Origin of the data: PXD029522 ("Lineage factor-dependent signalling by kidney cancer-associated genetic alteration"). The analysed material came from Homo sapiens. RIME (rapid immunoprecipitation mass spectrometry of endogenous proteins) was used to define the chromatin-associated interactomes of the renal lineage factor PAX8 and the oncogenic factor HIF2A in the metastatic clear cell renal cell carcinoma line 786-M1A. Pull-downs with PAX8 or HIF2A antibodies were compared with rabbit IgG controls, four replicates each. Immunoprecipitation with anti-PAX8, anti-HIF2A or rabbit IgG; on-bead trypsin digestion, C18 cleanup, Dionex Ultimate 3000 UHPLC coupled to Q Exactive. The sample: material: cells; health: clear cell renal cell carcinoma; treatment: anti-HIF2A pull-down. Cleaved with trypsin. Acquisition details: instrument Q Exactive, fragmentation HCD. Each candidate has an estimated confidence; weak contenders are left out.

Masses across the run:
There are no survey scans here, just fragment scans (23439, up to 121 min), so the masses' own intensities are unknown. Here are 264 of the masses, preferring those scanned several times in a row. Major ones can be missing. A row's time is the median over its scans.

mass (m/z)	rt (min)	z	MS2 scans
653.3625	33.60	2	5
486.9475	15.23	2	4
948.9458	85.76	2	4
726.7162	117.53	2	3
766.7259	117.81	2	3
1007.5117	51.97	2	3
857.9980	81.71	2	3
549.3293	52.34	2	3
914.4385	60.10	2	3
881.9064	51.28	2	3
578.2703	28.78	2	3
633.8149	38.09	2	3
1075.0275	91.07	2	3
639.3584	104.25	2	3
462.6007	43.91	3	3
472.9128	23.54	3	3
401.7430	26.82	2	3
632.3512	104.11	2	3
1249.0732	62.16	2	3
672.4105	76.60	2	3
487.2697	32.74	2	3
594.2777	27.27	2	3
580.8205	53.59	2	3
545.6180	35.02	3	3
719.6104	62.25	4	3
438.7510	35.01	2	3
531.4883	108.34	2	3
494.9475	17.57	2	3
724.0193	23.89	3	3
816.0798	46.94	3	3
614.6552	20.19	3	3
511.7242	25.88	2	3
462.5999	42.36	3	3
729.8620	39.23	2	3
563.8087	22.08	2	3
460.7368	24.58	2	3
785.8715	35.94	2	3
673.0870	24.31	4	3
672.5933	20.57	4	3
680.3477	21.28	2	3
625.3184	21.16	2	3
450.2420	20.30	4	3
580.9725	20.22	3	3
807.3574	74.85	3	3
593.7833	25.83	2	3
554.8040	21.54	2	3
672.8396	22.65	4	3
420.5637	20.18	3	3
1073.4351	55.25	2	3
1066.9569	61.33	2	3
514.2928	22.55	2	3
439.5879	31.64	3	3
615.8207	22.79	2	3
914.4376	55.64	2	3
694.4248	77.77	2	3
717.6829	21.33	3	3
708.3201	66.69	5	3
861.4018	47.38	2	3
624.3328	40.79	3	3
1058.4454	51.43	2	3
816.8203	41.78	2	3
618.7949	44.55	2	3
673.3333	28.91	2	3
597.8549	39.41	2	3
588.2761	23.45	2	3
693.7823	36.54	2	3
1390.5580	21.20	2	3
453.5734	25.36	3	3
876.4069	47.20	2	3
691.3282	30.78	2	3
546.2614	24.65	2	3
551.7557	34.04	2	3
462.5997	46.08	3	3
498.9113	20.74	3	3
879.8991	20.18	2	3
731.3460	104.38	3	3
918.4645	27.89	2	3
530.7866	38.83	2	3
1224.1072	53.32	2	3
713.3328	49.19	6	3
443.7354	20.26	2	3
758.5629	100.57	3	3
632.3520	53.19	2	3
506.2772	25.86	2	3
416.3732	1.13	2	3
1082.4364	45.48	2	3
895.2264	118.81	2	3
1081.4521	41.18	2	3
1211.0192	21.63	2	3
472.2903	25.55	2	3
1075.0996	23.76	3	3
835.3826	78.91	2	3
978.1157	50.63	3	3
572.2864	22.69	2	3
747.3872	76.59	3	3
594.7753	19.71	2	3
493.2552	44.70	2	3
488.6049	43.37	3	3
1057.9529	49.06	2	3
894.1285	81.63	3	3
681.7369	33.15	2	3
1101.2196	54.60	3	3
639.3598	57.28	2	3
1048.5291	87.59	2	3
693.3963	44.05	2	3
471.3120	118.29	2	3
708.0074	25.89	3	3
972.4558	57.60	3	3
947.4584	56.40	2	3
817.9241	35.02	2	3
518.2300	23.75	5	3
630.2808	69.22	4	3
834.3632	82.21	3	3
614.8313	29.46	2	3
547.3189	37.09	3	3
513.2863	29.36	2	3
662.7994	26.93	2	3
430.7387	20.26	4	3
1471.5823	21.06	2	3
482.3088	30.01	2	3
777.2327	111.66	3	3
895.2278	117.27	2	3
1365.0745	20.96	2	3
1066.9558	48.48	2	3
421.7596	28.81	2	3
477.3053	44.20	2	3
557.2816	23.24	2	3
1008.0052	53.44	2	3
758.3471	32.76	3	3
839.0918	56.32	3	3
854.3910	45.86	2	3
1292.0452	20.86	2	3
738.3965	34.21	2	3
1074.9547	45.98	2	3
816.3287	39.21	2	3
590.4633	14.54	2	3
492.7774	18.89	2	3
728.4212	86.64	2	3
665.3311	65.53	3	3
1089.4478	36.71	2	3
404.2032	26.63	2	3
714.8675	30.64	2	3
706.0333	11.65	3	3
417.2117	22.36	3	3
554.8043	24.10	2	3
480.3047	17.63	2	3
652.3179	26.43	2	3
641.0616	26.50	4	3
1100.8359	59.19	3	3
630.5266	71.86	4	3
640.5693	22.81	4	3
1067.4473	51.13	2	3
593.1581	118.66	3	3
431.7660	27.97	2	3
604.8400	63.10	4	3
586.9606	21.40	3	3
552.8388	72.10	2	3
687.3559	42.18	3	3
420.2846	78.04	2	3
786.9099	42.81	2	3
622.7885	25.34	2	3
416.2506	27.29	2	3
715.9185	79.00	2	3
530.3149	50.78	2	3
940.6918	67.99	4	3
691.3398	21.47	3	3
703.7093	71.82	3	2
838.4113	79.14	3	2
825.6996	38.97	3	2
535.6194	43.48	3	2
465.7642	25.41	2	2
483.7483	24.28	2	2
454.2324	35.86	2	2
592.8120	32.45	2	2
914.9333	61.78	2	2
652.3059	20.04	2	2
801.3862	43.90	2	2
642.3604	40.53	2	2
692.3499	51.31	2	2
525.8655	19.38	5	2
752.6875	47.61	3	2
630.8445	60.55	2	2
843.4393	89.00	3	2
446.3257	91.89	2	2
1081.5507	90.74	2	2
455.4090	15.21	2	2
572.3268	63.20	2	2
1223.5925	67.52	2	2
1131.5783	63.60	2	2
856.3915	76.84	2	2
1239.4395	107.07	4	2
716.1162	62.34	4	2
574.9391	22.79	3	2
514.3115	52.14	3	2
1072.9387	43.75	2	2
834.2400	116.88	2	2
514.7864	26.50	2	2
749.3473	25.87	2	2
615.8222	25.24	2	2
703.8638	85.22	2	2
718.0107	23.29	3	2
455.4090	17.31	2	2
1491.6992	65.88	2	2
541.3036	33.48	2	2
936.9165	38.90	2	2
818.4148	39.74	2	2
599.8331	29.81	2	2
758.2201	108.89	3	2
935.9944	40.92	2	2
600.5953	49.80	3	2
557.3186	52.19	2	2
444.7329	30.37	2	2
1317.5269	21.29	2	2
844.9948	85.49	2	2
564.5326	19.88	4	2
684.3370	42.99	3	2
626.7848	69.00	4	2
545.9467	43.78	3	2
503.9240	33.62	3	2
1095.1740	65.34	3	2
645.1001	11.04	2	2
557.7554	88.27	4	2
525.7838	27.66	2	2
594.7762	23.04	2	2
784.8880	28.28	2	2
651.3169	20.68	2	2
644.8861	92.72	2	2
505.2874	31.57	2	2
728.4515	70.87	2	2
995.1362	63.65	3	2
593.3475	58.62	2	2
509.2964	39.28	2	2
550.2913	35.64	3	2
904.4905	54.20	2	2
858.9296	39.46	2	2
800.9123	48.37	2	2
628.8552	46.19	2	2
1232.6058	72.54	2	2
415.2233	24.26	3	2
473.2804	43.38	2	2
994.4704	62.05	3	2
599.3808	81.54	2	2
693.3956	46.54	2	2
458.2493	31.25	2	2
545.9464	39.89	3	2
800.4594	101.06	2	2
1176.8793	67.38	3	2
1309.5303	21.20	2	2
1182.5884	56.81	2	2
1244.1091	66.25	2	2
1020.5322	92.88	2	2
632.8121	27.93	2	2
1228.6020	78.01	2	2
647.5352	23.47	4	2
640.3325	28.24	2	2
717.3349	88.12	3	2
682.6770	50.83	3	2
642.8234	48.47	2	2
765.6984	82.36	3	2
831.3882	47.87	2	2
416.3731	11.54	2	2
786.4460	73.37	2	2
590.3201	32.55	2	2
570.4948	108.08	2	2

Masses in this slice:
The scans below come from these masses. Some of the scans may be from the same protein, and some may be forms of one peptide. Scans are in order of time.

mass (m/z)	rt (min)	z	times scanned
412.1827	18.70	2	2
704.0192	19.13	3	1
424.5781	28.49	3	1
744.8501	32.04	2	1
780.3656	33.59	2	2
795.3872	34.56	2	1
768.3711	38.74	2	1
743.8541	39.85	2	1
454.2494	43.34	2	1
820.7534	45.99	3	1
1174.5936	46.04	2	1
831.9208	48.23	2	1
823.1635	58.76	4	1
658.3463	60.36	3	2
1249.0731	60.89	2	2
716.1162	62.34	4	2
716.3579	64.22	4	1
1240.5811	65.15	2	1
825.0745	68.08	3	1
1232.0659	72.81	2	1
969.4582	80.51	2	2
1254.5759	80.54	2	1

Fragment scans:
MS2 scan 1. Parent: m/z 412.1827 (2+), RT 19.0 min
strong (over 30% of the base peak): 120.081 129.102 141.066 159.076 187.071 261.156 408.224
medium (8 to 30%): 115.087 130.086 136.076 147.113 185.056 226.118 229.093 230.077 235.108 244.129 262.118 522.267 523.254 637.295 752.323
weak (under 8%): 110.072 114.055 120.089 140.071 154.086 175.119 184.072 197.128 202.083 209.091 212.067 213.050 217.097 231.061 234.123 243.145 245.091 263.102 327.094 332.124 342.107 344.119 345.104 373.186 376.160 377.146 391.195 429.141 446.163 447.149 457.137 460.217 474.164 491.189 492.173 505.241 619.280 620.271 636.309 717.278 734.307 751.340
Explained peaks: {"y1+ +K": 147.113, "y2+ +N": 261.156, "y3+ +F": 408.224, "y4+ +N": 522.267, "y5+ +N(deam)": 637.295, "y6+ +D": 752.323, "b2+ +AD": 187.071, "y1-H2O+": 129.102, "y1-NH3+": 130.086, "y2-H2O+": 243.145, "y2-NH3+": 244.129, "y3-NH3+": 391.195, "y4-NH3+": 505.241, "y5-NH3+": 620.271, "y6-H2O+": 734.307, "a2+": 159.076, "int N(deam)N-CO": 202.083, "int N(deam)N": 230.077, "int DN(deam)": 231.061, "int NF-CO": 234.123, "int NF": 262.118, "int DN(deam)N": 345.104, "int NFN": 376.160, "int N(deam)NF": 377.146, "int N(deam)NFN": 491.189, "int DN(deam)NF": 492.173, "imm(F)": 120.081}
Call: ADN(deam)NFNK (confidence 0.90); else ADNN(deam)FNK (confidence 0.05)

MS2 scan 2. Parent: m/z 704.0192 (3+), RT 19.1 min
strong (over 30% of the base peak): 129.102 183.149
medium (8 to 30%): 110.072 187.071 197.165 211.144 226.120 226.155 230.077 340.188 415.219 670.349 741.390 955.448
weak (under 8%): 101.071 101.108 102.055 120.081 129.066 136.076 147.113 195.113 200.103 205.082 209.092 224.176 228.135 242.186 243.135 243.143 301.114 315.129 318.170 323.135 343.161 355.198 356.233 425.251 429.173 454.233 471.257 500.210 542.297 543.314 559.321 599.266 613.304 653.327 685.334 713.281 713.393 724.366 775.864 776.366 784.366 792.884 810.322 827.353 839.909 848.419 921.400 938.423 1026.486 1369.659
Explained peaks: -
Call: unknown

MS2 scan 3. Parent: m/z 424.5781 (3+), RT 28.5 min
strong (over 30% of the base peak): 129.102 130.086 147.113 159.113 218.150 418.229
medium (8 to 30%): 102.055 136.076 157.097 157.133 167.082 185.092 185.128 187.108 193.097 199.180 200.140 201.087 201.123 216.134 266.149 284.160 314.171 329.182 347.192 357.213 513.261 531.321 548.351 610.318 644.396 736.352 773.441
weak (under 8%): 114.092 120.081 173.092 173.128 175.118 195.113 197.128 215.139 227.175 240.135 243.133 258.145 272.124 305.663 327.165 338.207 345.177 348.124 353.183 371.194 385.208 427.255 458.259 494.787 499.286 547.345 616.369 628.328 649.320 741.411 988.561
Explained peaks: {"y1+ +K": 147.113, "y2+ +A": 218.150, "y3+ +E": 347.192, "y4+ +A": 418.229, "y6+ +IL": 644.396, "y7+ +E": 773.441, "y9+ +SK": 988.561, "y9++": 494.787, "b2+ +PS": 185.092, "b3+ +V": 284.160, "b4+ +S": 371.194, "b5+ +K": 499.286, "b6+ +E": 628.328, "b7+ +I": 741.411, "y1-H2O+": 129.102, "y1-NH3+": 130.086, "y2-H2O+": 200.140, "y2-NH3+": 201.123, "y3-H2O+": 329.182, "b2-H2O+": 167.082, "b3-H2O+": 266.149, "b4-H2O+": 353.183, "b6-H2O+": 610.318, "b6-H2O++": 305.663, "a2+": 157.097, "int LA-CO": 157.133, "int SV-CO": 159.113, "int AE-CO": 173.092, "int LA": 185.128, "int SV": 187.108, "int IL-CO": 199.180, "int AE": 201.087, "int EI-CO": 215.139, "int SK": 216.134, "int IL": 227.175, "int KE-H2O": 240.135, "int EI": 243.133, "int KE": 258.145, "int AEA": 272.124, "int LAE": 314.171, "int SKE-H2O": 327.165, "int SKE": 345.177, "int LAEA": 385.208, "int EILA": 427.255, "int SKEI": 458.259, "imm(E)": 102.055}
Call: PSVSKEILAEAK (confidence 0.99)

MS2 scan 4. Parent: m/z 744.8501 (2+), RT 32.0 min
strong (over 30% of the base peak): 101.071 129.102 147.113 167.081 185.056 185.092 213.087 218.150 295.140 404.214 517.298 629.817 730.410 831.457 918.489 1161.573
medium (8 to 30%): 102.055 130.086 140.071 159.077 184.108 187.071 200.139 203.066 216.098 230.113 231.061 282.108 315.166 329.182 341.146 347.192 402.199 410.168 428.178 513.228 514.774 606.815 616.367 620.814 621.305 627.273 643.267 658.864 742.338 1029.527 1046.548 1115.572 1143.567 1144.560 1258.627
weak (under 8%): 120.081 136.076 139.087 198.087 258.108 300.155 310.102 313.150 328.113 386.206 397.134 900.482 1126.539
Explained peaks: {"y1+ +K": 147.113, "y2+ +A": 218.150, "y3+ +E": 347.192, "y4+ +G": 404.214, "y5+ +L": 517.298, "y6+ +V": 616.367, "y7+ +N": 730.410, "y8+ +T": 831.457, "y9+ +S": 918.489, "y10+ +Q": 1046.548, "y11+ +S(fo)": 1161.573, "y12+ +P": 1258.627, "y12++": 629.817, "b2+ +DD": 231.061, "b3+ +P": 328.113, "y1-H2O+": 129.102, "y1-NH3+": 130.086, "y2-H2O+": 200.139, "y3-H2O+": 329.182, "y4-H2O+": 386.206, "y9-H2O+": 900.482, "y10-NH3+": 1029.527, "y10-H2O++": 514.774, "y11-H2O+": 1143.567, "y12-H2O++": 620.814, "y12-NH3++": 621.305, "b3-H2O+": 310.102, "a2+": 203.066, "int GE-CO": 159.077, "int DP-CO": 185.092, "int GE": 187.071, "int QS-H2O": 198.087, "int DP": 213.087, "int QS": 216.098, "int GEA": 258.108, "int LGE": 300.155, "int TNV": 315.166, "int PS(fo)Q": 341.146, "int STNV": 402.199, "int PS(fo)QS": 428.178, "int PS(fo)QSTN": 643.267, "imm(Q)": 101.071, "imm(E)": 102.055}
Call: DDPS(fo)QSTNVLGEAK (confidence 0.90)

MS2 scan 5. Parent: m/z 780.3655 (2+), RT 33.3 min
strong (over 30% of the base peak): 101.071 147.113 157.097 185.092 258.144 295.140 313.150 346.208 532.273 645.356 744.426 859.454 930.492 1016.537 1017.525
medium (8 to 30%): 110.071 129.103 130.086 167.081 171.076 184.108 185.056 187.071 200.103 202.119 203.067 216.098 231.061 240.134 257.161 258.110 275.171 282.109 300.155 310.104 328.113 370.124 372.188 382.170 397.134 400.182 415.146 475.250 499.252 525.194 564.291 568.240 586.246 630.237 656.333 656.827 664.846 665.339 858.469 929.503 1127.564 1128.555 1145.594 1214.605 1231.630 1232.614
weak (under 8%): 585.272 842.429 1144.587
Explained peaks: {"y1+ +K": 147.113, "y2+ +Q": 275.171, "y3+ +A": 346.208, "y4+ +E": 475.250, "y5+ +G": 532.273, "y6+ +L": 645.356, "y7+ +V": 744.426, "y8+ +N(deam)": 859.454, "y9+ +A": 930.492, "y10+ +S": 1017.525, "y12+ +SQ": 1232.614, "y13++ +P": 665.339, "b2+ +DD": 231.061, "b3+ +P": 328.113, "b4+ +S": 415.146, "b6+ +QS": 630.237, "y1-H2O+": 129.103, "y1-NH3+": 130.086, "y2-H2O+": 257.161, "y2-NH3+": 258.144, "y8-NH3+": 842.429, "y11-H2O+": 1127.564, "y11-NH3+": 1128.555, "y11-H2O++": 564.291, "y12-H2O+": 1214.605, "y13-H2O++": 656.333, "y13-NH3++": 656.827, "b3-H2O+": 310.104, "b4-H2O+": 397.134, "b5-H2O+": 525.194, "a2+": 203.067, "int PS-CO": 157.097, "int PS-H2O": 167.081, "int PS": 185.092, "int AN(deam)": 187.071, "int AQ": 200.103, "int SQ": 216.098, "int GEA": 258.110, "int PSQ-H2O": 295.140, "int LGE": 300.155, "int PSQ": 313.150, "int PSQS": 400.182, "int PSQSAN(deam)": 586.246, "imm(Q)": 101.071}
Call: DDPSQSAN(deam)VLGEAQK (confidence 0.98)

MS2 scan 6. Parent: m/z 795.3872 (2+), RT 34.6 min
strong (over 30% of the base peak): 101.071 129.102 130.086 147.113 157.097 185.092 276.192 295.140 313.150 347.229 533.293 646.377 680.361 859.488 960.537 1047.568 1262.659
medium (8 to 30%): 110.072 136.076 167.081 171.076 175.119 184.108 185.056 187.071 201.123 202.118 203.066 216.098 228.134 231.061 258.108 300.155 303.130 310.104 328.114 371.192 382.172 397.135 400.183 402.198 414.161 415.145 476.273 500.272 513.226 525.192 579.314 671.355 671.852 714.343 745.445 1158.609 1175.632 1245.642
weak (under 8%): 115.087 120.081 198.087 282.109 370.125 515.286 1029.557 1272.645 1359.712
Explained peaks: -
Call: unidentified

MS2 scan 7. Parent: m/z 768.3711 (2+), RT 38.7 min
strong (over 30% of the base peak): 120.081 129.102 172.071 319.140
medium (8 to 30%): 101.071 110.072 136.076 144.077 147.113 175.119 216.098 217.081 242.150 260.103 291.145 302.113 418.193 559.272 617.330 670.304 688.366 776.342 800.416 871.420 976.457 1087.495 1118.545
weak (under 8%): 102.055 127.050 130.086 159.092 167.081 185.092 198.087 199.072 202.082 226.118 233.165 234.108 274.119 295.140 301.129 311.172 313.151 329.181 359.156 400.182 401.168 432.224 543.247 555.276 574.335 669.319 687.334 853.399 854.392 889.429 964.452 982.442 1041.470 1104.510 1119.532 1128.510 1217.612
Explained peaks: {"y2+ +QS": 234.108, "y4+ +PS": 418.193, "y7+ +KDD": 776.342, "y8+ +L": 889.429, "y9+ +S": 976.457, "y10+ +Q": 1104.510, "b2+ +NG": 172.071, "b3+ +F": 319.140, "b4+ +I": 432.224, "b10+": 1118.545, "y2-H2O+": 216.098, "y2-NH3+": 217.081, "y4-H2O+": 400.182, "y4-NH3+": 401.168, "y8-H2O+": 871.420, "y10-NH3+": 1087.495, "b3-H2O+": 301.129, "b3-NH3+": 302.113, "a2+": 144.077, "a3+": 291.145, "int PS-H2O": 167.081, "int PS": 185.092, "int IQ": 242.150, "int PSQ-H2O": 295.140, "int IQS-H2O": 311.172, "int PSQ": 313.151, "int IQS": 329.181, "int KDD": 359.156, "imm(Q)": 101.071, "imm(F)": 120.081}
Call: NGFIQSLKDDPSQS (confidence 0.99)

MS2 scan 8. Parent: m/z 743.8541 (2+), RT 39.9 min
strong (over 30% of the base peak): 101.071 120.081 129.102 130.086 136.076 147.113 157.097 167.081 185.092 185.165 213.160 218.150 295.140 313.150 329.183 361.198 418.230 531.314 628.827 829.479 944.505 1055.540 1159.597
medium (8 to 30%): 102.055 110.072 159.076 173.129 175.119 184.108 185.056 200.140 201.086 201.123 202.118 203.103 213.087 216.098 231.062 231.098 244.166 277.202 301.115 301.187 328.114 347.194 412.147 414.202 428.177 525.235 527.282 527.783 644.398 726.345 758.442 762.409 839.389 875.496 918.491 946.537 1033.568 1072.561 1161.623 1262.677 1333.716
Explained peaks: {"y1+ +K": 147.113, "y2+ +A": 218.150, "y3+ +E": 347.194, "y4+ +A": 418.230, "y5+ +L": 531.314, "y6+ +L": 644.398, "y7+ +N": 758.442, "y8+ +A": 829.479, "y9+ +S(fo)": 944.505, "y10+ +Q": 1072.561, "y11+ +S": 1159.597, "y12++ +P": 628.827, "b2+ +DD": 231.062, "b3+ +P": 328.114, "y1-H2O+": 129.102, "y1-NH3+": 130.086, "y2-H2O+": 200.140, "y2-NH3+": 201.123, "y3-H2O+": 329.183, "y10-NH3+": 1055.540, "y10-H2O++": 527.783, "int PSQ-H2O": 295.140, "int S(fo)AN": 301.115, "int PSQ": 313.150, "int S(fo)ANL": 414.202, "int DPSQ": 428.177, "imm(Q)": 101.071, "imm(E)": 102.055}
Call: DDPSQS(fo)ANLLAEAK (confidence 0.90)

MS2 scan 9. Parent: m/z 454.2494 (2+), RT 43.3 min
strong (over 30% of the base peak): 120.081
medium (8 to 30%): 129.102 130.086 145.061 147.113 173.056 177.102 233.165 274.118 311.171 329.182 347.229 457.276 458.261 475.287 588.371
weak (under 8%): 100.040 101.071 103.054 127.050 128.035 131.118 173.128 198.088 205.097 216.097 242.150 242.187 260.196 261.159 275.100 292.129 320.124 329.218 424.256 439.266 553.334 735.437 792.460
Explained peaks: {"y1+ +K": 147.113, "y2+ +L": 260.196, "y3+ +S": 347.229, "y4+ +Q": 475.287, "y5+ +I": 588.371, "y6+ +F": 735.437, "y7+ +G": 792.460, "b2+ +N(deam)G": 173.056, "b3+ +F": 320.124, "y1-H2O+": 129.102, "y1-NH3+": 130.086, "y2-H2O+": 242.187, "y3-H2O+": 329.218, "y4-H2O+": 457.276, "y4-NH3+": 458.261, "a2+": 145.061, "a3+": 292.129, "int GF-CO": 177.102, "int QS-H2O": 198.088, "int GF": 205.097, "int QS": 216.097, "int FI-CO": 233.165, "int IQ": 242.150, "int FI": 261.159, "int IQS-H2O": 311.171, "int IQS": 329.182, "imm(Q)": 101.071, "imm(F)": 120.081}
Call: N(deam)GFIQSLK (confidence 0.99)

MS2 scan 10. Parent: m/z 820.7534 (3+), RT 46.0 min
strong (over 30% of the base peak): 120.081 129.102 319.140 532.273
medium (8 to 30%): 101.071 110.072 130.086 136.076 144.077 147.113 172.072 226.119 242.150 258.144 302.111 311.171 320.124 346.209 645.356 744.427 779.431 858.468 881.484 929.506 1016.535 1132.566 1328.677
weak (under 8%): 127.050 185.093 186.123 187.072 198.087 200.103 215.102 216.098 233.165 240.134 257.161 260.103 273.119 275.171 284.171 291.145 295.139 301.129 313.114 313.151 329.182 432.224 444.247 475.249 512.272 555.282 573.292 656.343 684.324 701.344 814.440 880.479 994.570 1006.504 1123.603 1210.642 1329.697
Explained peaks: -
Call: no confident match

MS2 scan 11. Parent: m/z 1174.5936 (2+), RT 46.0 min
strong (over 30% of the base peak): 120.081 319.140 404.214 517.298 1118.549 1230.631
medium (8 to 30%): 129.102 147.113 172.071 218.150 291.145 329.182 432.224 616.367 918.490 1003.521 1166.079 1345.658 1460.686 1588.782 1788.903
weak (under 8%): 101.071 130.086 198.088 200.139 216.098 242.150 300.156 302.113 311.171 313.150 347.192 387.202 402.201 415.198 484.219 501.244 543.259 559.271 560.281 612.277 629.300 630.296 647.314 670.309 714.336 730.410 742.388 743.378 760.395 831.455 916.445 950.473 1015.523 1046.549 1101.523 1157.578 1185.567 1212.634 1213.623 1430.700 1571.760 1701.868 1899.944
Against scan 7, the neutral mass is about 812.44 Da heavier. Shared peaks include scan 7's b2+, b3+, b4+ and b10+. Shifted by that mass: that scan's y2+ to 1046.549 (y10+ here), y4+ to 1230.631 (y12+ here), y7+ to 1588.782 (y15+ here), y8+ to 1701.868 (y16+ here), y9+ to 1788.903 (y17+ here).
Explained peaks: {"y1+ +K": 147.113, "y2+ +A": 218.150, "y3+ +E": 347.192, "y4+ +G": 404.214, "y5+ +L": 517.298, "y6+ +V": 616.367, "y7+ +N": 730.410, "y8+ +T": 831.455, "y9+ +S": 918.490, "y10+ +Q": 1046.549, "y12+ +PS": 1230.631, "y13+ +D": 1345.658, "y14+ +D": 1460.686, "y15+ +K": 1588.782, "y16+ +L": 1701.868, "y17+ +S": 1788.903, "y19++ +IQ": 1015.523, "b2+ +NG": 172.071, "b3+ +F": 319.140, "b4+ +I": 432.224, "b5+ +Q": 560.281, "b6+ +S": 647.314, "b7+ +L": 760.395, "b9+ +KD": 1003.521, "b10+ +D": 1118.549, "b13+ +PSQ": 1430.700, "b17++": 916.445, "y1-H2O+": 129.102, "y1-NH3+": 130.086, "y2-H2O+": 200.139, "y3-H2O+": 329.182, "y15-NH3+": 1571.760, "y18-NH3+": 1899.944, "y18-NH3++": 950.473, "b3-NH3+": 302.113, "b4-NH3+": 415.198, "b5-NH3+": 543.259, "b6-H2O+": 629.300, "b7-H2O+": 742.388, "b7-NH3+": 743.378, "a3+": 291.145, "precursor-NH3++": 1166.079, "int QS-H2O": 198.088, "int QS": 216.098, "int IQ": 242.150, "int LGE": 300.156, "int PSQ": 313.150, "int STNV": 402.201, "imm(Q)": 101.071, "imm(F)": 120.081}
Call: NGFIQSLKDDPSQSTNVLGEAK (confidence 0.99)

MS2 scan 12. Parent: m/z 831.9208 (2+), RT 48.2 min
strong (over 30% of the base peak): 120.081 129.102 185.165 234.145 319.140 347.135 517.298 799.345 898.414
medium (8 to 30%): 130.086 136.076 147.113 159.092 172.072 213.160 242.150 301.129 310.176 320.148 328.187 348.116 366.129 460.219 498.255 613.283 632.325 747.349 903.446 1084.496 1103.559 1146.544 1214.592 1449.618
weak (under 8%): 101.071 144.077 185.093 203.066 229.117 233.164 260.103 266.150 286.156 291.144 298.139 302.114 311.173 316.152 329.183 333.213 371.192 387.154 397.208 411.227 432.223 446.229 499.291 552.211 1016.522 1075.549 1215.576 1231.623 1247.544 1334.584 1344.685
Explained peaks: {"y1+ +K": 147.113, "y2+ +S": 234.145, "y3+ +V": 333.213, "y5+ +PS": 517.298, "y6+ +D": 632.325, "y7+ +D": 747.349, "y8+ +K(fo)": 903.446, "y9+ +L": 1016.522, "y10+ +S": 1103.559, "y11+ +Q": 1231.623, "b2+ +NG": 172.072, "b3+ +F": 319.140, "b4+ +I": 432.223, "b10+": 1146.544, "y1-H2O+": 129.102, "y1-NH3+": 130.086, "y5-H2O+": 499.291, "y11-NH3+": 1214.592, "b3-H2O+": 301.129, "b3-NH3+": 302.114, "a2+": 144.077, "a3+": 291.144, "int PS": 185.093, "int IQ": 242.150, "int IQS-H2O": 311.173, "int IQS": 329.183, "int PSVS": 371.192, "int K(fo)DD": 387.154, "imm(Q)": 101.071, "imm(F)": 120.081}
Call: NGFIQSLK(fo)DDPSVSK (confidence 0.90)

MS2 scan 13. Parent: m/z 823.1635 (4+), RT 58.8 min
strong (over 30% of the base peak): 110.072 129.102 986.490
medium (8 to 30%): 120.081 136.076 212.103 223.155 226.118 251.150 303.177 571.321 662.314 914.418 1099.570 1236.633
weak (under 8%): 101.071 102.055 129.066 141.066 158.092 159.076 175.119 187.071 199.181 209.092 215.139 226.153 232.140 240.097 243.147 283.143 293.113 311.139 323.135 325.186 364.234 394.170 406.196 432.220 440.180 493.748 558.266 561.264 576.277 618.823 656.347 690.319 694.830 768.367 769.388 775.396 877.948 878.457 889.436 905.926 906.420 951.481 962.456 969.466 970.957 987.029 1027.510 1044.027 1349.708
Explained peaks: {"y1+ +R": 175.119, "y2+ +Q": 303.177, "y3+ +E": 432.220, "y4+ +E": 561.264, "y5+ +T": 662.314, "y6+ +L": 775.396, "y7+ +N": 889.436, "y8+ +P": 986.490, "y8++": 493.748, "y9+ +L": 1099.570, "y10+ +H": 1236.633, "y10++": 618.823, "y11+ +L": 1349.708, "y14++ +YEI": 877.948, "y15++ +F": 951.481, "y17++ +NA": 1044.027, "b2+ +AD": 187.071, "b5+ +NKF": 576.277, "b6+ +N": 690.319, "b12++": 694.830, "b13++ +F": 768.367, "b15++ +YE": 914.418, "b16++ +I": 970.957, "b17++ +L": 1027.510, "y1-NH3+": 158.092, "y8-NH3+": 969.466, "b5-H2O+": 558.266, "b16-NH3++": 962.456, "a2+": 159.076, "int PN": 212.103, "int LT": 215.139, "int LH-CO": 223.155, "int NK": 243.147, "int LH": 251.150, "int FY-CO": 283.143, "int YE": 293.113, "int FY": 311.139, "int LPN": 325.186, "int ILH": 364.234, "int YEI": 406.196, "int FYE": 440.180, "imm(Q)": 101.071, "imm(E)": 102.055, "imm(H)": 110.072, "imm(F)": 120.081, "imm(Y)": 136.076, "y14++ isotope": 878.457}
Call: ADNKFNKEQQNAFYEILHLPNLTEEQR (confidence 0.99)

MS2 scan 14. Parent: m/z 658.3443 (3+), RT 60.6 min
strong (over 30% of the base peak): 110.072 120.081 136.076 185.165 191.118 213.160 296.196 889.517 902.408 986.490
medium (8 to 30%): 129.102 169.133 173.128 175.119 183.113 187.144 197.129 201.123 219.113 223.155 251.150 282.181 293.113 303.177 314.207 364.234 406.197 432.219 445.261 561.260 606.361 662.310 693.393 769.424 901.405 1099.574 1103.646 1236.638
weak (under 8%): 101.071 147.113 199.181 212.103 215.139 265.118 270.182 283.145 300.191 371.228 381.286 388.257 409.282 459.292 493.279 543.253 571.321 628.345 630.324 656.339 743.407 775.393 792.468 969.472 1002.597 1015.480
Against scan 13, the neutral mass is about 1316.61 Da lighter. Recurring here: scan 13's y2+, y3+, y4+, y5+, y6+, y8+, y9+ and y10+.
Explained peaks: {"y1+ +R": 175.119, "y2+ +Q": 303.177, "y3+ +E": 432.219, "y4+ +E": 561.260, "y5+ +T": 662.310, "y6+ +L": 775.393, "y8+ +PN": 986.490, "y9+ +L": 1099.574, "y10+ +H": 1236.638, "b2+ +AF": 219.113, "y4-H2O+": 543.253, "y8-NH3+": 969.472, "a2+": 191.118, "int LT-CO": 187.144, "int LT-H2O": 197.129, "int PN": 212.103, "int LT": 215.139, "int LH-CO": 223.155, "int LH": 251.150, "int YE-CO": 265.118, "int YE": 293.113, "int ILH": 364.234, "int YEI": 406.197, "int EILH": 493.279, "imm(Q)": 101.071, "imm(H)": 110.072, "imm(F)": 120.081, "imm(Y)": 136.076}
Call: AFYEILHLPNLTEEQR (confidence 0.99)

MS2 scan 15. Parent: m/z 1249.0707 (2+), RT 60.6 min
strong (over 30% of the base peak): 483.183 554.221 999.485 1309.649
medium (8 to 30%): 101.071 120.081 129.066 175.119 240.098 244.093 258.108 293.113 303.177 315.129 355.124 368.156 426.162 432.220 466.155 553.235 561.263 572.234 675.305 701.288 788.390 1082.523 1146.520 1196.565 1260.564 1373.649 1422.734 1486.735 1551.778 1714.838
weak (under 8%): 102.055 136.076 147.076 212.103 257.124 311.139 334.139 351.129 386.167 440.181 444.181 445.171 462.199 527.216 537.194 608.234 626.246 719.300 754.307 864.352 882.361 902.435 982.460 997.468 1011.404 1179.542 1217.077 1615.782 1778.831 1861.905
Explained peaks: {"y1+ +R": 175.119, "y2+ +Q": 303.177, "y3+ +E": 432.220, "y4+ +E": 561.263, "y5+ +N": 675.305, "y6+ +L": 788.390, "y7+ +N": 902.435, "y8+ +P": 999.485, "y9+ +M(ox)": 1146.520, "y10+ +N": 1260.564, "y11+ +L": 1373.649, "y12+ +I": 1486.735, "y13+ +E": 1615.782, "y14+ +Y": 1778.831, "b2+ +EQ": 258.108, "b3+ +Q": 386.167, "b5+ +N(deam)A": 572.234, "b6+ +F": 719.300, "b7+ +Y": 882.361, "b8+ +E": 1011.404, "y8-NH3+": 982.460, "y9-CH4SO+": 1082.523, "y10-CH4SO+": 1196.565, "y11-CH4SO+": 1309.649, "y12-CH4SO+": 1422.734, "y13-CH4SO+": 1551.778, "y14-CH4SO+": 1714.838, "y15-CH4SO+": 1861.905, "b2-H2O+": 240.098, "b3-H2O+": 368.156, "b4-H2O+": 483.183, "b5-H2O+": 554.221, "b6-H2O+": 701.288, "b7-H2O+": 864.352, "a1+": 102.055, "precursor-CH4SO++": 1217.077, "int PN": 212.103, "int QN(deam)": 244.093, "int QQ": 257.124, "int YE": 293.113, "int FY": 311.139, "int QN(deam)A": 315.129, "int N(deam)AF": 334.139, "int FYE": 440.181, "int QN(deam)AF": 462.199, "imm(Q)": 101.071, "imm(F)": 120.081, "imm(Y)": 136.076}
Call: EQQN(deam)AFYEILNM(ox)PNLNEEQR (confidence 0.98)

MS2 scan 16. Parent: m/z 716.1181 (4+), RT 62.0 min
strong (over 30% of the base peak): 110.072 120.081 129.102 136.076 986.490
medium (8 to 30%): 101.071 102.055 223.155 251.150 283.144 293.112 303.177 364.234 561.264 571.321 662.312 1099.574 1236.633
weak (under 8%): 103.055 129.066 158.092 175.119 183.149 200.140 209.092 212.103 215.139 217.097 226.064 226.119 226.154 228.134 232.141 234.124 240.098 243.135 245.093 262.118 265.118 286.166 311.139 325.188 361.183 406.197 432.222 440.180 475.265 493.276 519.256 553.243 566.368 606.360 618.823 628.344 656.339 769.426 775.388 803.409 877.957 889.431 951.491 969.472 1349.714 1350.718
Relative to scan 13, this peptide measures about 428.18 Da lighter. Shared peaks include that scan's y5+, y8+, y9+, y10+, y10++, y11+, y14++ and y15++.
Explained peaks: {"y1+ +R": 175.119, "y2+ +Q": 303.177, "y3+ +E": 432.222, "y4+ +E": 561.264, "y5+ +T": 662.312, "y8+ +PNL": 986.490, "y9+ +L": 1099.574, "y10+ +H": 1236.633, "y10++": 618.823, "y11+ +L": 1349.714, "y14++ +YEI": 877.957, "y15++ +F": 951.491, "b2+ +FN": 262.118, "b4+ +KE": 519.256, "y1-NH3+": 158.092, "y8-NH3+": 969.472, "b2-NH3+": 245.093, "a2+": 234.124, "int NL-CO": 200.140, "int PN": 212.103, "int LT": 215.139, "int LH-CO": 223.155, "int NL": 228.134, "int EI": 243.135, "int LH": 251.150, "int YE-CO": 265.118, "int FY-CO": 283.144, "int YE": 293.112, "int FY": 311.139, "int LPN": 325.188, "int ILH": 364.234, "int YEI": 406.197, "int FYE": 440.180, "int EILH": 493.276, "imm(Q)": 101.071, "imm(E)": 102.055, "imm(H)": 110.072, "imm(F)": 120.081, "imm(Y)": 136.076, "y11+ isotope": 1350.718}
Call: FNKEQQNAFYEILHLPNLTEEQR (confidence 0.90)

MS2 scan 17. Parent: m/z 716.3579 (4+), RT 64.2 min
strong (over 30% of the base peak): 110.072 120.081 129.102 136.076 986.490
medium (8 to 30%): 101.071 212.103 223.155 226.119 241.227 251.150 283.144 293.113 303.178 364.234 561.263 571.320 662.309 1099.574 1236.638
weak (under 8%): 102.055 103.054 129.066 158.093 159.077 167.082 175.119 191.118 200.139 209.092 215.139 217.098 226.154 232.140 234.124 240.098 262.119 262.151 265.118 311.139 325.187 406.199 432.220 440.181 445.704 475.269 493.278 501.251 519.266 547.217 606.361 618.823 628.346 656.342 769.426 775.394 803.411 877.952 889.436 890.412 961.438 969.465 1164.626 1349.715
Against scan 16, this peptide measures about 0.96 Da heavier. The peaks in common include scan 16's y4+, y5+, y8+, y9+, y10+, y10++, y11+ and y14++.
Explained peaks: {"y1+ +R": 175.119, "y2+ +Q": 303.178, "y3+ +E": 432.220, "y4+ +E": 561.263, "y5+ +T": 662.309, "y6+ +L": 775.394, "y7+ +N": 889.436, "y8+ +P": 986.490, "y9+ +L": 1099.574, "y10+ +H": 1236.638, "y10++": 618.823, "y11+ +L": 1349.715, "y14++ +YEI": 877.952, "b2+ +FN": 262.119, "b7++": 445.704, "b8+ +A": 961.438, "y1-NH3+": 158.093, "y8-NH3+": 969.465, "b4-H2O+": 501.251, "a2+": 234.124, "int PN": 212.103, "int LT": 215.139, "int LH-CO": 223.155, "int LH": 251.150, "int YE-CO": 265.118, "int FY-CO": 283.144, "int YE": 293.113, "int FY": 311.139, "int LPN": 325.187, "int ILH": 364.234, "int YEI": 406.199, "int FYE": 440.181, "int EILH": 493.278, "imm(Q)": 101.071, "imm(E)": 102.055, "imm(H)": 110.072, "imm(F)": 120.081, "imm(Y)": 136.076}
Call: FNKEQQN(deam)AFYEILHLPNLTEEQR (confidence 0.75); else FNKEQQ(deam)NAFYEILHLPNLTEEQR (confidence 0.10); else FNKEQ(deam)QNAFYEILHLPNLTEEQR (confidence 0.10)

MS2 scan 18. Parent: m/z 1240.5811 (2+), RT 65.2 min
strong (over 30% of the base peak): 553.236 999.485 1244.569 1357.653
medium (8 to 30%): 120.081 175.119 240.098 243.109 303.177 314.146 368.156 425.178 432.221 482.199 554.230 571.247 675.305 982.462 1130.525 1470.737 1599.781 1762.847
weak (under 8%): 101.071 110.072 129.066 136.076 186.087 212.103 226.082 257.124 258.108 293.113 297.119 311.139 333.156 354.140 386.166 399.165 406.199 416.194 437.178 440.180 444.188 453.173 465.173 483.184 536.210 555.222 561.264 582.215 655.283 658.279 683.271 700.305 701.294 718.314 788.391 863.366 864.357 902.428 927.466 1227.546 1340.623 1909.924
Compared with scan 15, the neutral mass is about 16.98 Da lighter. Shared peaks include scan 15's y1+, y2+, y3+, y4+, y5+, y6+, y7+ and y8+.
Explained peaks: {"y1+ +R": 175.119, "y2+ +Q": 303.177, "y3+ +E": 432.221, "y4+ +E": 561.264, "y5+ +N": 675.305, "y6+ +L": 788.391, "y7+ +N": 902.428, "y8+ +P": 999.485, "y9+ +M": 1130.525, "y10+ +N": 1244.569, "y11+ +L": 1357.653, "y12+ +I": 1470.737, "y13+ +E": 1599.781, "y14+ +Y": 1762.847, "y15+ +F": 1909.924, "b2+ +EQ": 258.108, "b3+ +Q": 386.166, "b5+ +NA": 571.247, "b6+ +F": 718.314, "y5-NH3+": 658.279, "y8-NH3+": 982.462, "y10-NH3+": 1227.546, "y11-NH3+": 1340.623, "b2-H2O+": 240.098, "b3-H2O+": 368.156, "b4-H2O+": 482.199, "b4-NH3+": 483.184, "b5-H2O+": 553.236, "b6-H2O+": 700.305, "b6-NH3+": 701.294, "b7-H2O+": 863.366, "b7-NH3+": 864.357, "int NA": 186.087, "int PN": 212.103, "int QN": 243.109, "int QQ": 257.124, "int YE": 293.113, "int FY": 311.139, "int QNA": 314.146, "int NAF": 333.156, "int YEI": 406.199, "int FYE": 440.180, "imm(Q)": 101.071, "imm(F)": 120.081, "imm(Y)": 136.076}
Call: EQQNAFYEILNMPNLNEEQR (confidence 0.99)

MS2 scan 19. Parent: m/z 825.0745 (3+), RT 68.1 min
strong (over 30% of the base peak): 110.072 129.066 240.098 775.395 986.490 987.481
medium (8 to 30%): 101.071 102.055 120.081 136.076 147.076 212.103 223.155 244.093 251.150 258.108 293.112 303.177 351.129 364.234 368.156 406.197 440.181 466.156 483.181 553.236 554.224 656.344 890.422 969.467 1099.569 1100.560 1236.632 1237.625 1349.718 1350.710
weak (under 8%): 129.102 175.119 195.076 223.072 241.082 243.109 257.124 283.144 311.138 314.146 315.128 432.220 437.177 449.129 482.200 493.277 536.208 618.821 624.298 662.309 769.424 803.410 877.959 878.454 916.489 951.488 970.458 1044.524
Relative to scan 16, this peptide measures about 388.24 Da lighter. Shared peaks include scan 16's y1+, y2+, y3+ and y5+.
Explained peaks: {"y1+ +R": 175.119, "y2+ +Q": 303.177, "y3+ +E": 432.220, "y5+ +TE": 662.309, "y6+ +L": 775.395, "y7+ +N(deam)": 890.422, "y8+ +P": 987.481, "y9+ +L": 1100.560, "y10+ +H": 1237.625, "y11+ +L": 1350.710, "y14++ +YEI": 878.454, "y17++ +NAF": 1044.524, "b2+ +EQ": 258.108, "y8-H2O+": 969.467, "y8-NH3+": 970.458, "b2-H2O+": 240.098, "b2-NH3+": 241.082, "b3-H2O+": 368.156, "b4-H2O+": 482.200, "b4-NH3+": 483.181, "b5-H2O+": 553.236, "b5-NH3+": 554.224, "a1+": 102.055, "int LH-CO": 223.155, "int QN": 243.109, "int LH": 251.150, "int QQ": 257.124, "int FY-CO": 283.144, "int YE": 293.112, "int FY": 311.138, "int QNA": 314.146, "int ILH": 364.234, "int YEI": 406.197, "int FYE": 440.181, "int EILH": 493.277, "imm(Q)": 101.071, "imm(H)": 110.072, "imm(F)": 120.081, "imm(Y)": 136.076}
Call: EQQNAFYEILHLPN(deam)LTEEQR (confidence 0.60); else EQQNAFYEILHLPNLTEEQR as its M+1 isotope (confidence 0.25); else EQQN(deam)AFYEILHLPNLTEEQR (confidence 0.10)

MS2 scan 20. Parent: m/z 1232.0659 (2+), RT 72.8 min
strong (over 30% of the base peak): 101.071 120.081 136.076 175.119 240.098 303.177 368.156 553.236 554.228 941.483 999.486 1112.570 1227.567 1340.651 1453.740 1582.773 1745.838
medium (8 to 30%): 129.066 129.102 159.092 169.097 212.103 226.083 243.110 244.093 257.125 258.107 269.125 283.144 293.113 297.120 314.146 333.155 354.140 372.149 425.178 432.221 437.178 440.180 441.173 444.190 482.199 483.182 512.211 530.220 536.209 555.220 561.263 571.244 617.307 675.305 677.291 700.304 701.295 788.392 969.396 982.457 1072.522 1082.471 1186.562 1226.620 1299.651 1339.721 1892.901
Compared with scan 18, the neutral mass is about 17.03 Da lighter. The peaks in common include scan 18's b5+, y1+, y2+, y3+, y4+, y5+, y6+ and y8+. Shifted by that mass: that scan's y11+ to 1340.651, y13+ to 1582.773, y14+ to 1745.838, y15+ to 1892.901.
Explained peaks: {"y1+ +R": 175.119, "y2+ +Q": 303.177, "y3+ +E": 432.221, "y4+ +E": 561.263, "y5+ +N": 675.305, "y6+ +L": 788.392, "y8+ +PN": 999.486, "y11+ +LN(-nh3)M": 1340.651, "y13+ +EI": 1582.773, "y14+ +Y": 1745.838, "y15+ +F": 1892.901, "y16++ +A": 982.457, "b2+ +EQ": 258.107, "b5+ +QNA": 571.244, "b2-H2O+": 240.098, "b3-H2O+": 368.156, "b4-H2O+": 482.199, "b4-NH3+": 483.182, "b5-H2O+": 553.236, "b5-NH3+": 554.228, "b6-H2O+": 700.304, "b6-NH3+": 701.295, "int PN": 212.103, "int NE-H2O": 226.083, "int QN": 243.110, "int NE": 244.093, "int QQ": 257.125, "int YE": 293.113, "int QNA": 314.146, "int NAF": 333.155, "int FYE": 440.180, "imm(Q)": 101.071, "imm(F)": 120.081, "imm(Y)": 136.076}
Call: EQQNAFYEILN(-nh3)MPNLNEEQR (confidence 0.65)

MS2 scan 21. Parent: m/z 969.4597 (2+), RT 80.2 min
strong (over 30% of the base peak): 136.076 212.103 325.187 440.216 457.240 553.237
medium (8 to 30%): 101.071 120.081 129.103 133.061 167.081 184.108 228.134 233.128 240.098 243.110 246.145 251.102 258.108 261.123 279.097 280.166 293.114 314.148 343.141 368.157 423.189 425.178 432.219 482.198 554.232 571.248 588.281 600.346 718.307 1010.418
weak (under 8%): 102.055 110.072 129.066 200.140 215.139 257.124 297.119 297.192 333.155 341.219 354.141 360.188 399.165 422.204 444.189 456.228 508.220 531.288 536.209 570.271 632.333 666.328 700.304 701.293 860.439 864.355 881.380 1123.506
Against scan 18, the neutral mass is about 542.24 Da lighter. The peaks in common include that scan's b2+ and b5+. Moved by the same mass: that scan's y5+ to 133.061 (y1+ here), y6+ to 246.145 (y2+ here), y7+ to 360.188 (y3+ here), y8+ to 457.240 (y4+ here), y9+ to 588.281 (y5+ here).
Explained peaks: {"y1+ +N": 133.061, "y2+ +L": 246.145, "y3+ +N": 360.188, "y4+ +P": 457.240, "y5+ +M": 588.281, "b2+ +EQ": 258.108, "b5+ +QNA": 571.248, "b7+ +FY": 881.380, "b8+ +E": 1010.418, "b9+ +I": 1123.506, "y2-H2O+": 228.134, "y4-NH3+": 440.216, "b2-H2O+": 240.098, "b3-H2O+": 368.157, "b4-H2O+": 482.198, "b5-H2O+": 553.237, "b6-H2O+": 700.304, "b6-NH3+": 701.293, "b7-NH3+": 864.355, "a1+": 102.055, "int PN-CO": 184.108, "int PN": 212.103, "int QN": 243.110, "int QQ": 257.124, "int YE": 293.114, "int QNA": 314.148, "int PNL": 325.187, "int NAF": 333.155, "int ILN": 341.219, "int NMP": 343.141, "int LNMP": 456.228, "imm(Q)": 101.071, "imm(F)": 120.081, "imm(Y)": 136.076}
Call: EQQNAFYEILNMPNLN (confidence 0.99)

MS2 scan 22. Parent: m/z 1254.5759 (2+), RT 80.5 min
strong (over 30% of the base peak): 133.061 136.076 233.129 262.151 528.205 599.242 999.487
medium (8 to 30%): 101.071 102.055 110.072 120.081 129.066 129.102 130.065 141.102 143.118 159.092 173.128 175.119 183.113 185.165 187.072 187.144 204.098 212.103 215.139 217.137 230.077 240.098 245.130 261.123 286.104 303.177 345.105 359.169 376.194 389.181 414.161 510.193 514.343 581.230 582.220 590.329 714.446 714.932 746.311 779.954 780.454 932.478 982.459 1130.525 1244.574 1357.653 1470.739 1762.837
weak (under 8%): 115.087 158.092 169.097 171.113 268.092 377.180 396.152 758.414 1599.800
Against scan 18, the neutral mass is about 27.99 Da heavier. Shared peaks include that scan's y1+, y2+, y8+, y9+, y10+, y11+, y12+ and y14+. Moved by the same mass: scan 18's b2+ to 286.104, b3+ to 414.161, b5+ to 599.242, b6+ to 746.311.
Explained peaks: {"y1+ +R": 175.119, "y2+ +Q": 303.177, "y8+": 999.487, "y9+ +M": 1130.525, "y10+ +N": 1244.574, "y11+ +L": 1357.653, "y12+ +I": 1470.739, "y14+ +YE": 1762.837, "b2+ +(fo)-EQ": 286.104, "b3+ +Q": 414.161, "b4+ +N": 528.205, "b5+ +A": 599.242, "b6+ +F": 746.311, "y1-NH3+": 158.092, "y8-NH3+": 982.459, "b2-H2O+": 268.092, "b3-H2O+": 396.152, "b4-H2O+": 510.193, "b5-H2O+": 581.230, "b5-NH3+": 582.220, "int PN": 212.103, "imm(Q)": 101.071, "imm(E)": 102.055, "imm(F)": 120.081, "imm(Y)": 136.076}
Call: (fo)-EQQNAFYEILNMPNLNEEQR (confidence 0.90)

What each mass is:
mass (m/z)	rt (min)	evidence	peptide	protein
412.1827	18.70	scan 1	ADN(deam)NFNK (site uncertain)	spa of Staphylococcus aureus, a contaminant
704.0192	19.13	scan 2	unknown	-
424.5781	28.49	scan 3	PSVSKEILAEAK	spa of Staphylococcus aureus, a contaminant
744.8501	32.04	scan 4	DDPS(fo)QSTNVLGEAK	spa of Staphylococcus aureus, a contaminant
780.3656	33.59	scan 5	DDPSQSAN(deam)VLGEAQK	spa of Staphylococcus aureus, a contaminant
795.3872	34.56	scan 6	unknown	-
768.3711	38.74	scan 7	NGFIQSLKDDPSQS	spa of Staphylococcus aureus, a contaminant
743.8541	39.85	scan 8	DDPSQS(fo)ANLLAEAK	spa of Staphylococcus aureus, a contaminant
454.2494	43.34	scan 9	N(deam)GFIQSLK	spa of Staphylococcus aureus, a contaminant
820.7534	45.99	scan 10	unknown	-
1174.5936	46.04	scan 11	NGFIQSLKDDPSQSTNVLGEAK	spa of Staphylococcus aureus, a contaminant
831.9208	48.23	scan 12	NGFIQSLK(fo)DDPSVSK	spa of Staphylococcus aureus, a contaminant
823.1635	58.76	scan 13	ADNKFNKEQQNAFYEILHLPNLTEEQR	spa of Staphylococcus aureus, a contaminant
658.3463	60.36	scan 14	AFYEILHLPNLTEEQR	spa of Staphylococcus aureus, a contaminant
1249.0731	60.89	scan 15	EQQN(deam)AFYEILNM(ox)PNLNEEQR	spa of Staphylococcus aureus, a contaminant
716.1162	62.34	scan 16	FNKEQQNAFYEILHLPNLTEEQR	spa of Staphylococcus aureus, a contaminant
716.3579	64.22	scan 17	FNKEQQN(deam)AFYEILHLPNLTEEQR (site uncertain)	spa of Staphylococcus aureus, a contaminant
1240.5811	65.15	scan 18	EQQNAFYEILNMPNLNEEQR	spa of Staphylococcus aureus, a contaminant
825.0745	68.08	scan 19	EQQNAFYEILHLPN(deam)LTEEQR (modification uncertain)	spa of Staphylococcus aureus, a contaminant
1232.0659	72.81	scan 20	EQQNAFYEILN(-nh3)MPNLNEEQR (uncertain)	spa of Staphylococcus aureus, a contaminant, if the peptide is right
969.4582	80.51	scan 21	EQQNAFYEILNMPNLN	spa of Staphylococcus aureus, a contaminant
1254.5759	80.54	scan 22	(fo)-EQQNAFYEILNMPNLNEEQR	spa of Staphylococcus aureus, a contaminant

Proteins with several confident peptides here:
- Scans 1, 3, 4, 5, 7, 8, 9, 11, 12, 13, 14, 15, 16, 17, 18, 19, 21 and 22: 15 peptides of Immunoglobulin G-binding protein A (spa, P38507, Staphylococcus aureus), a common contaminant. These scans cover residues 62-84, 123-144, 154-180, 189-202 and 270-318 of its 508 residues. Scan 20 may belong here too.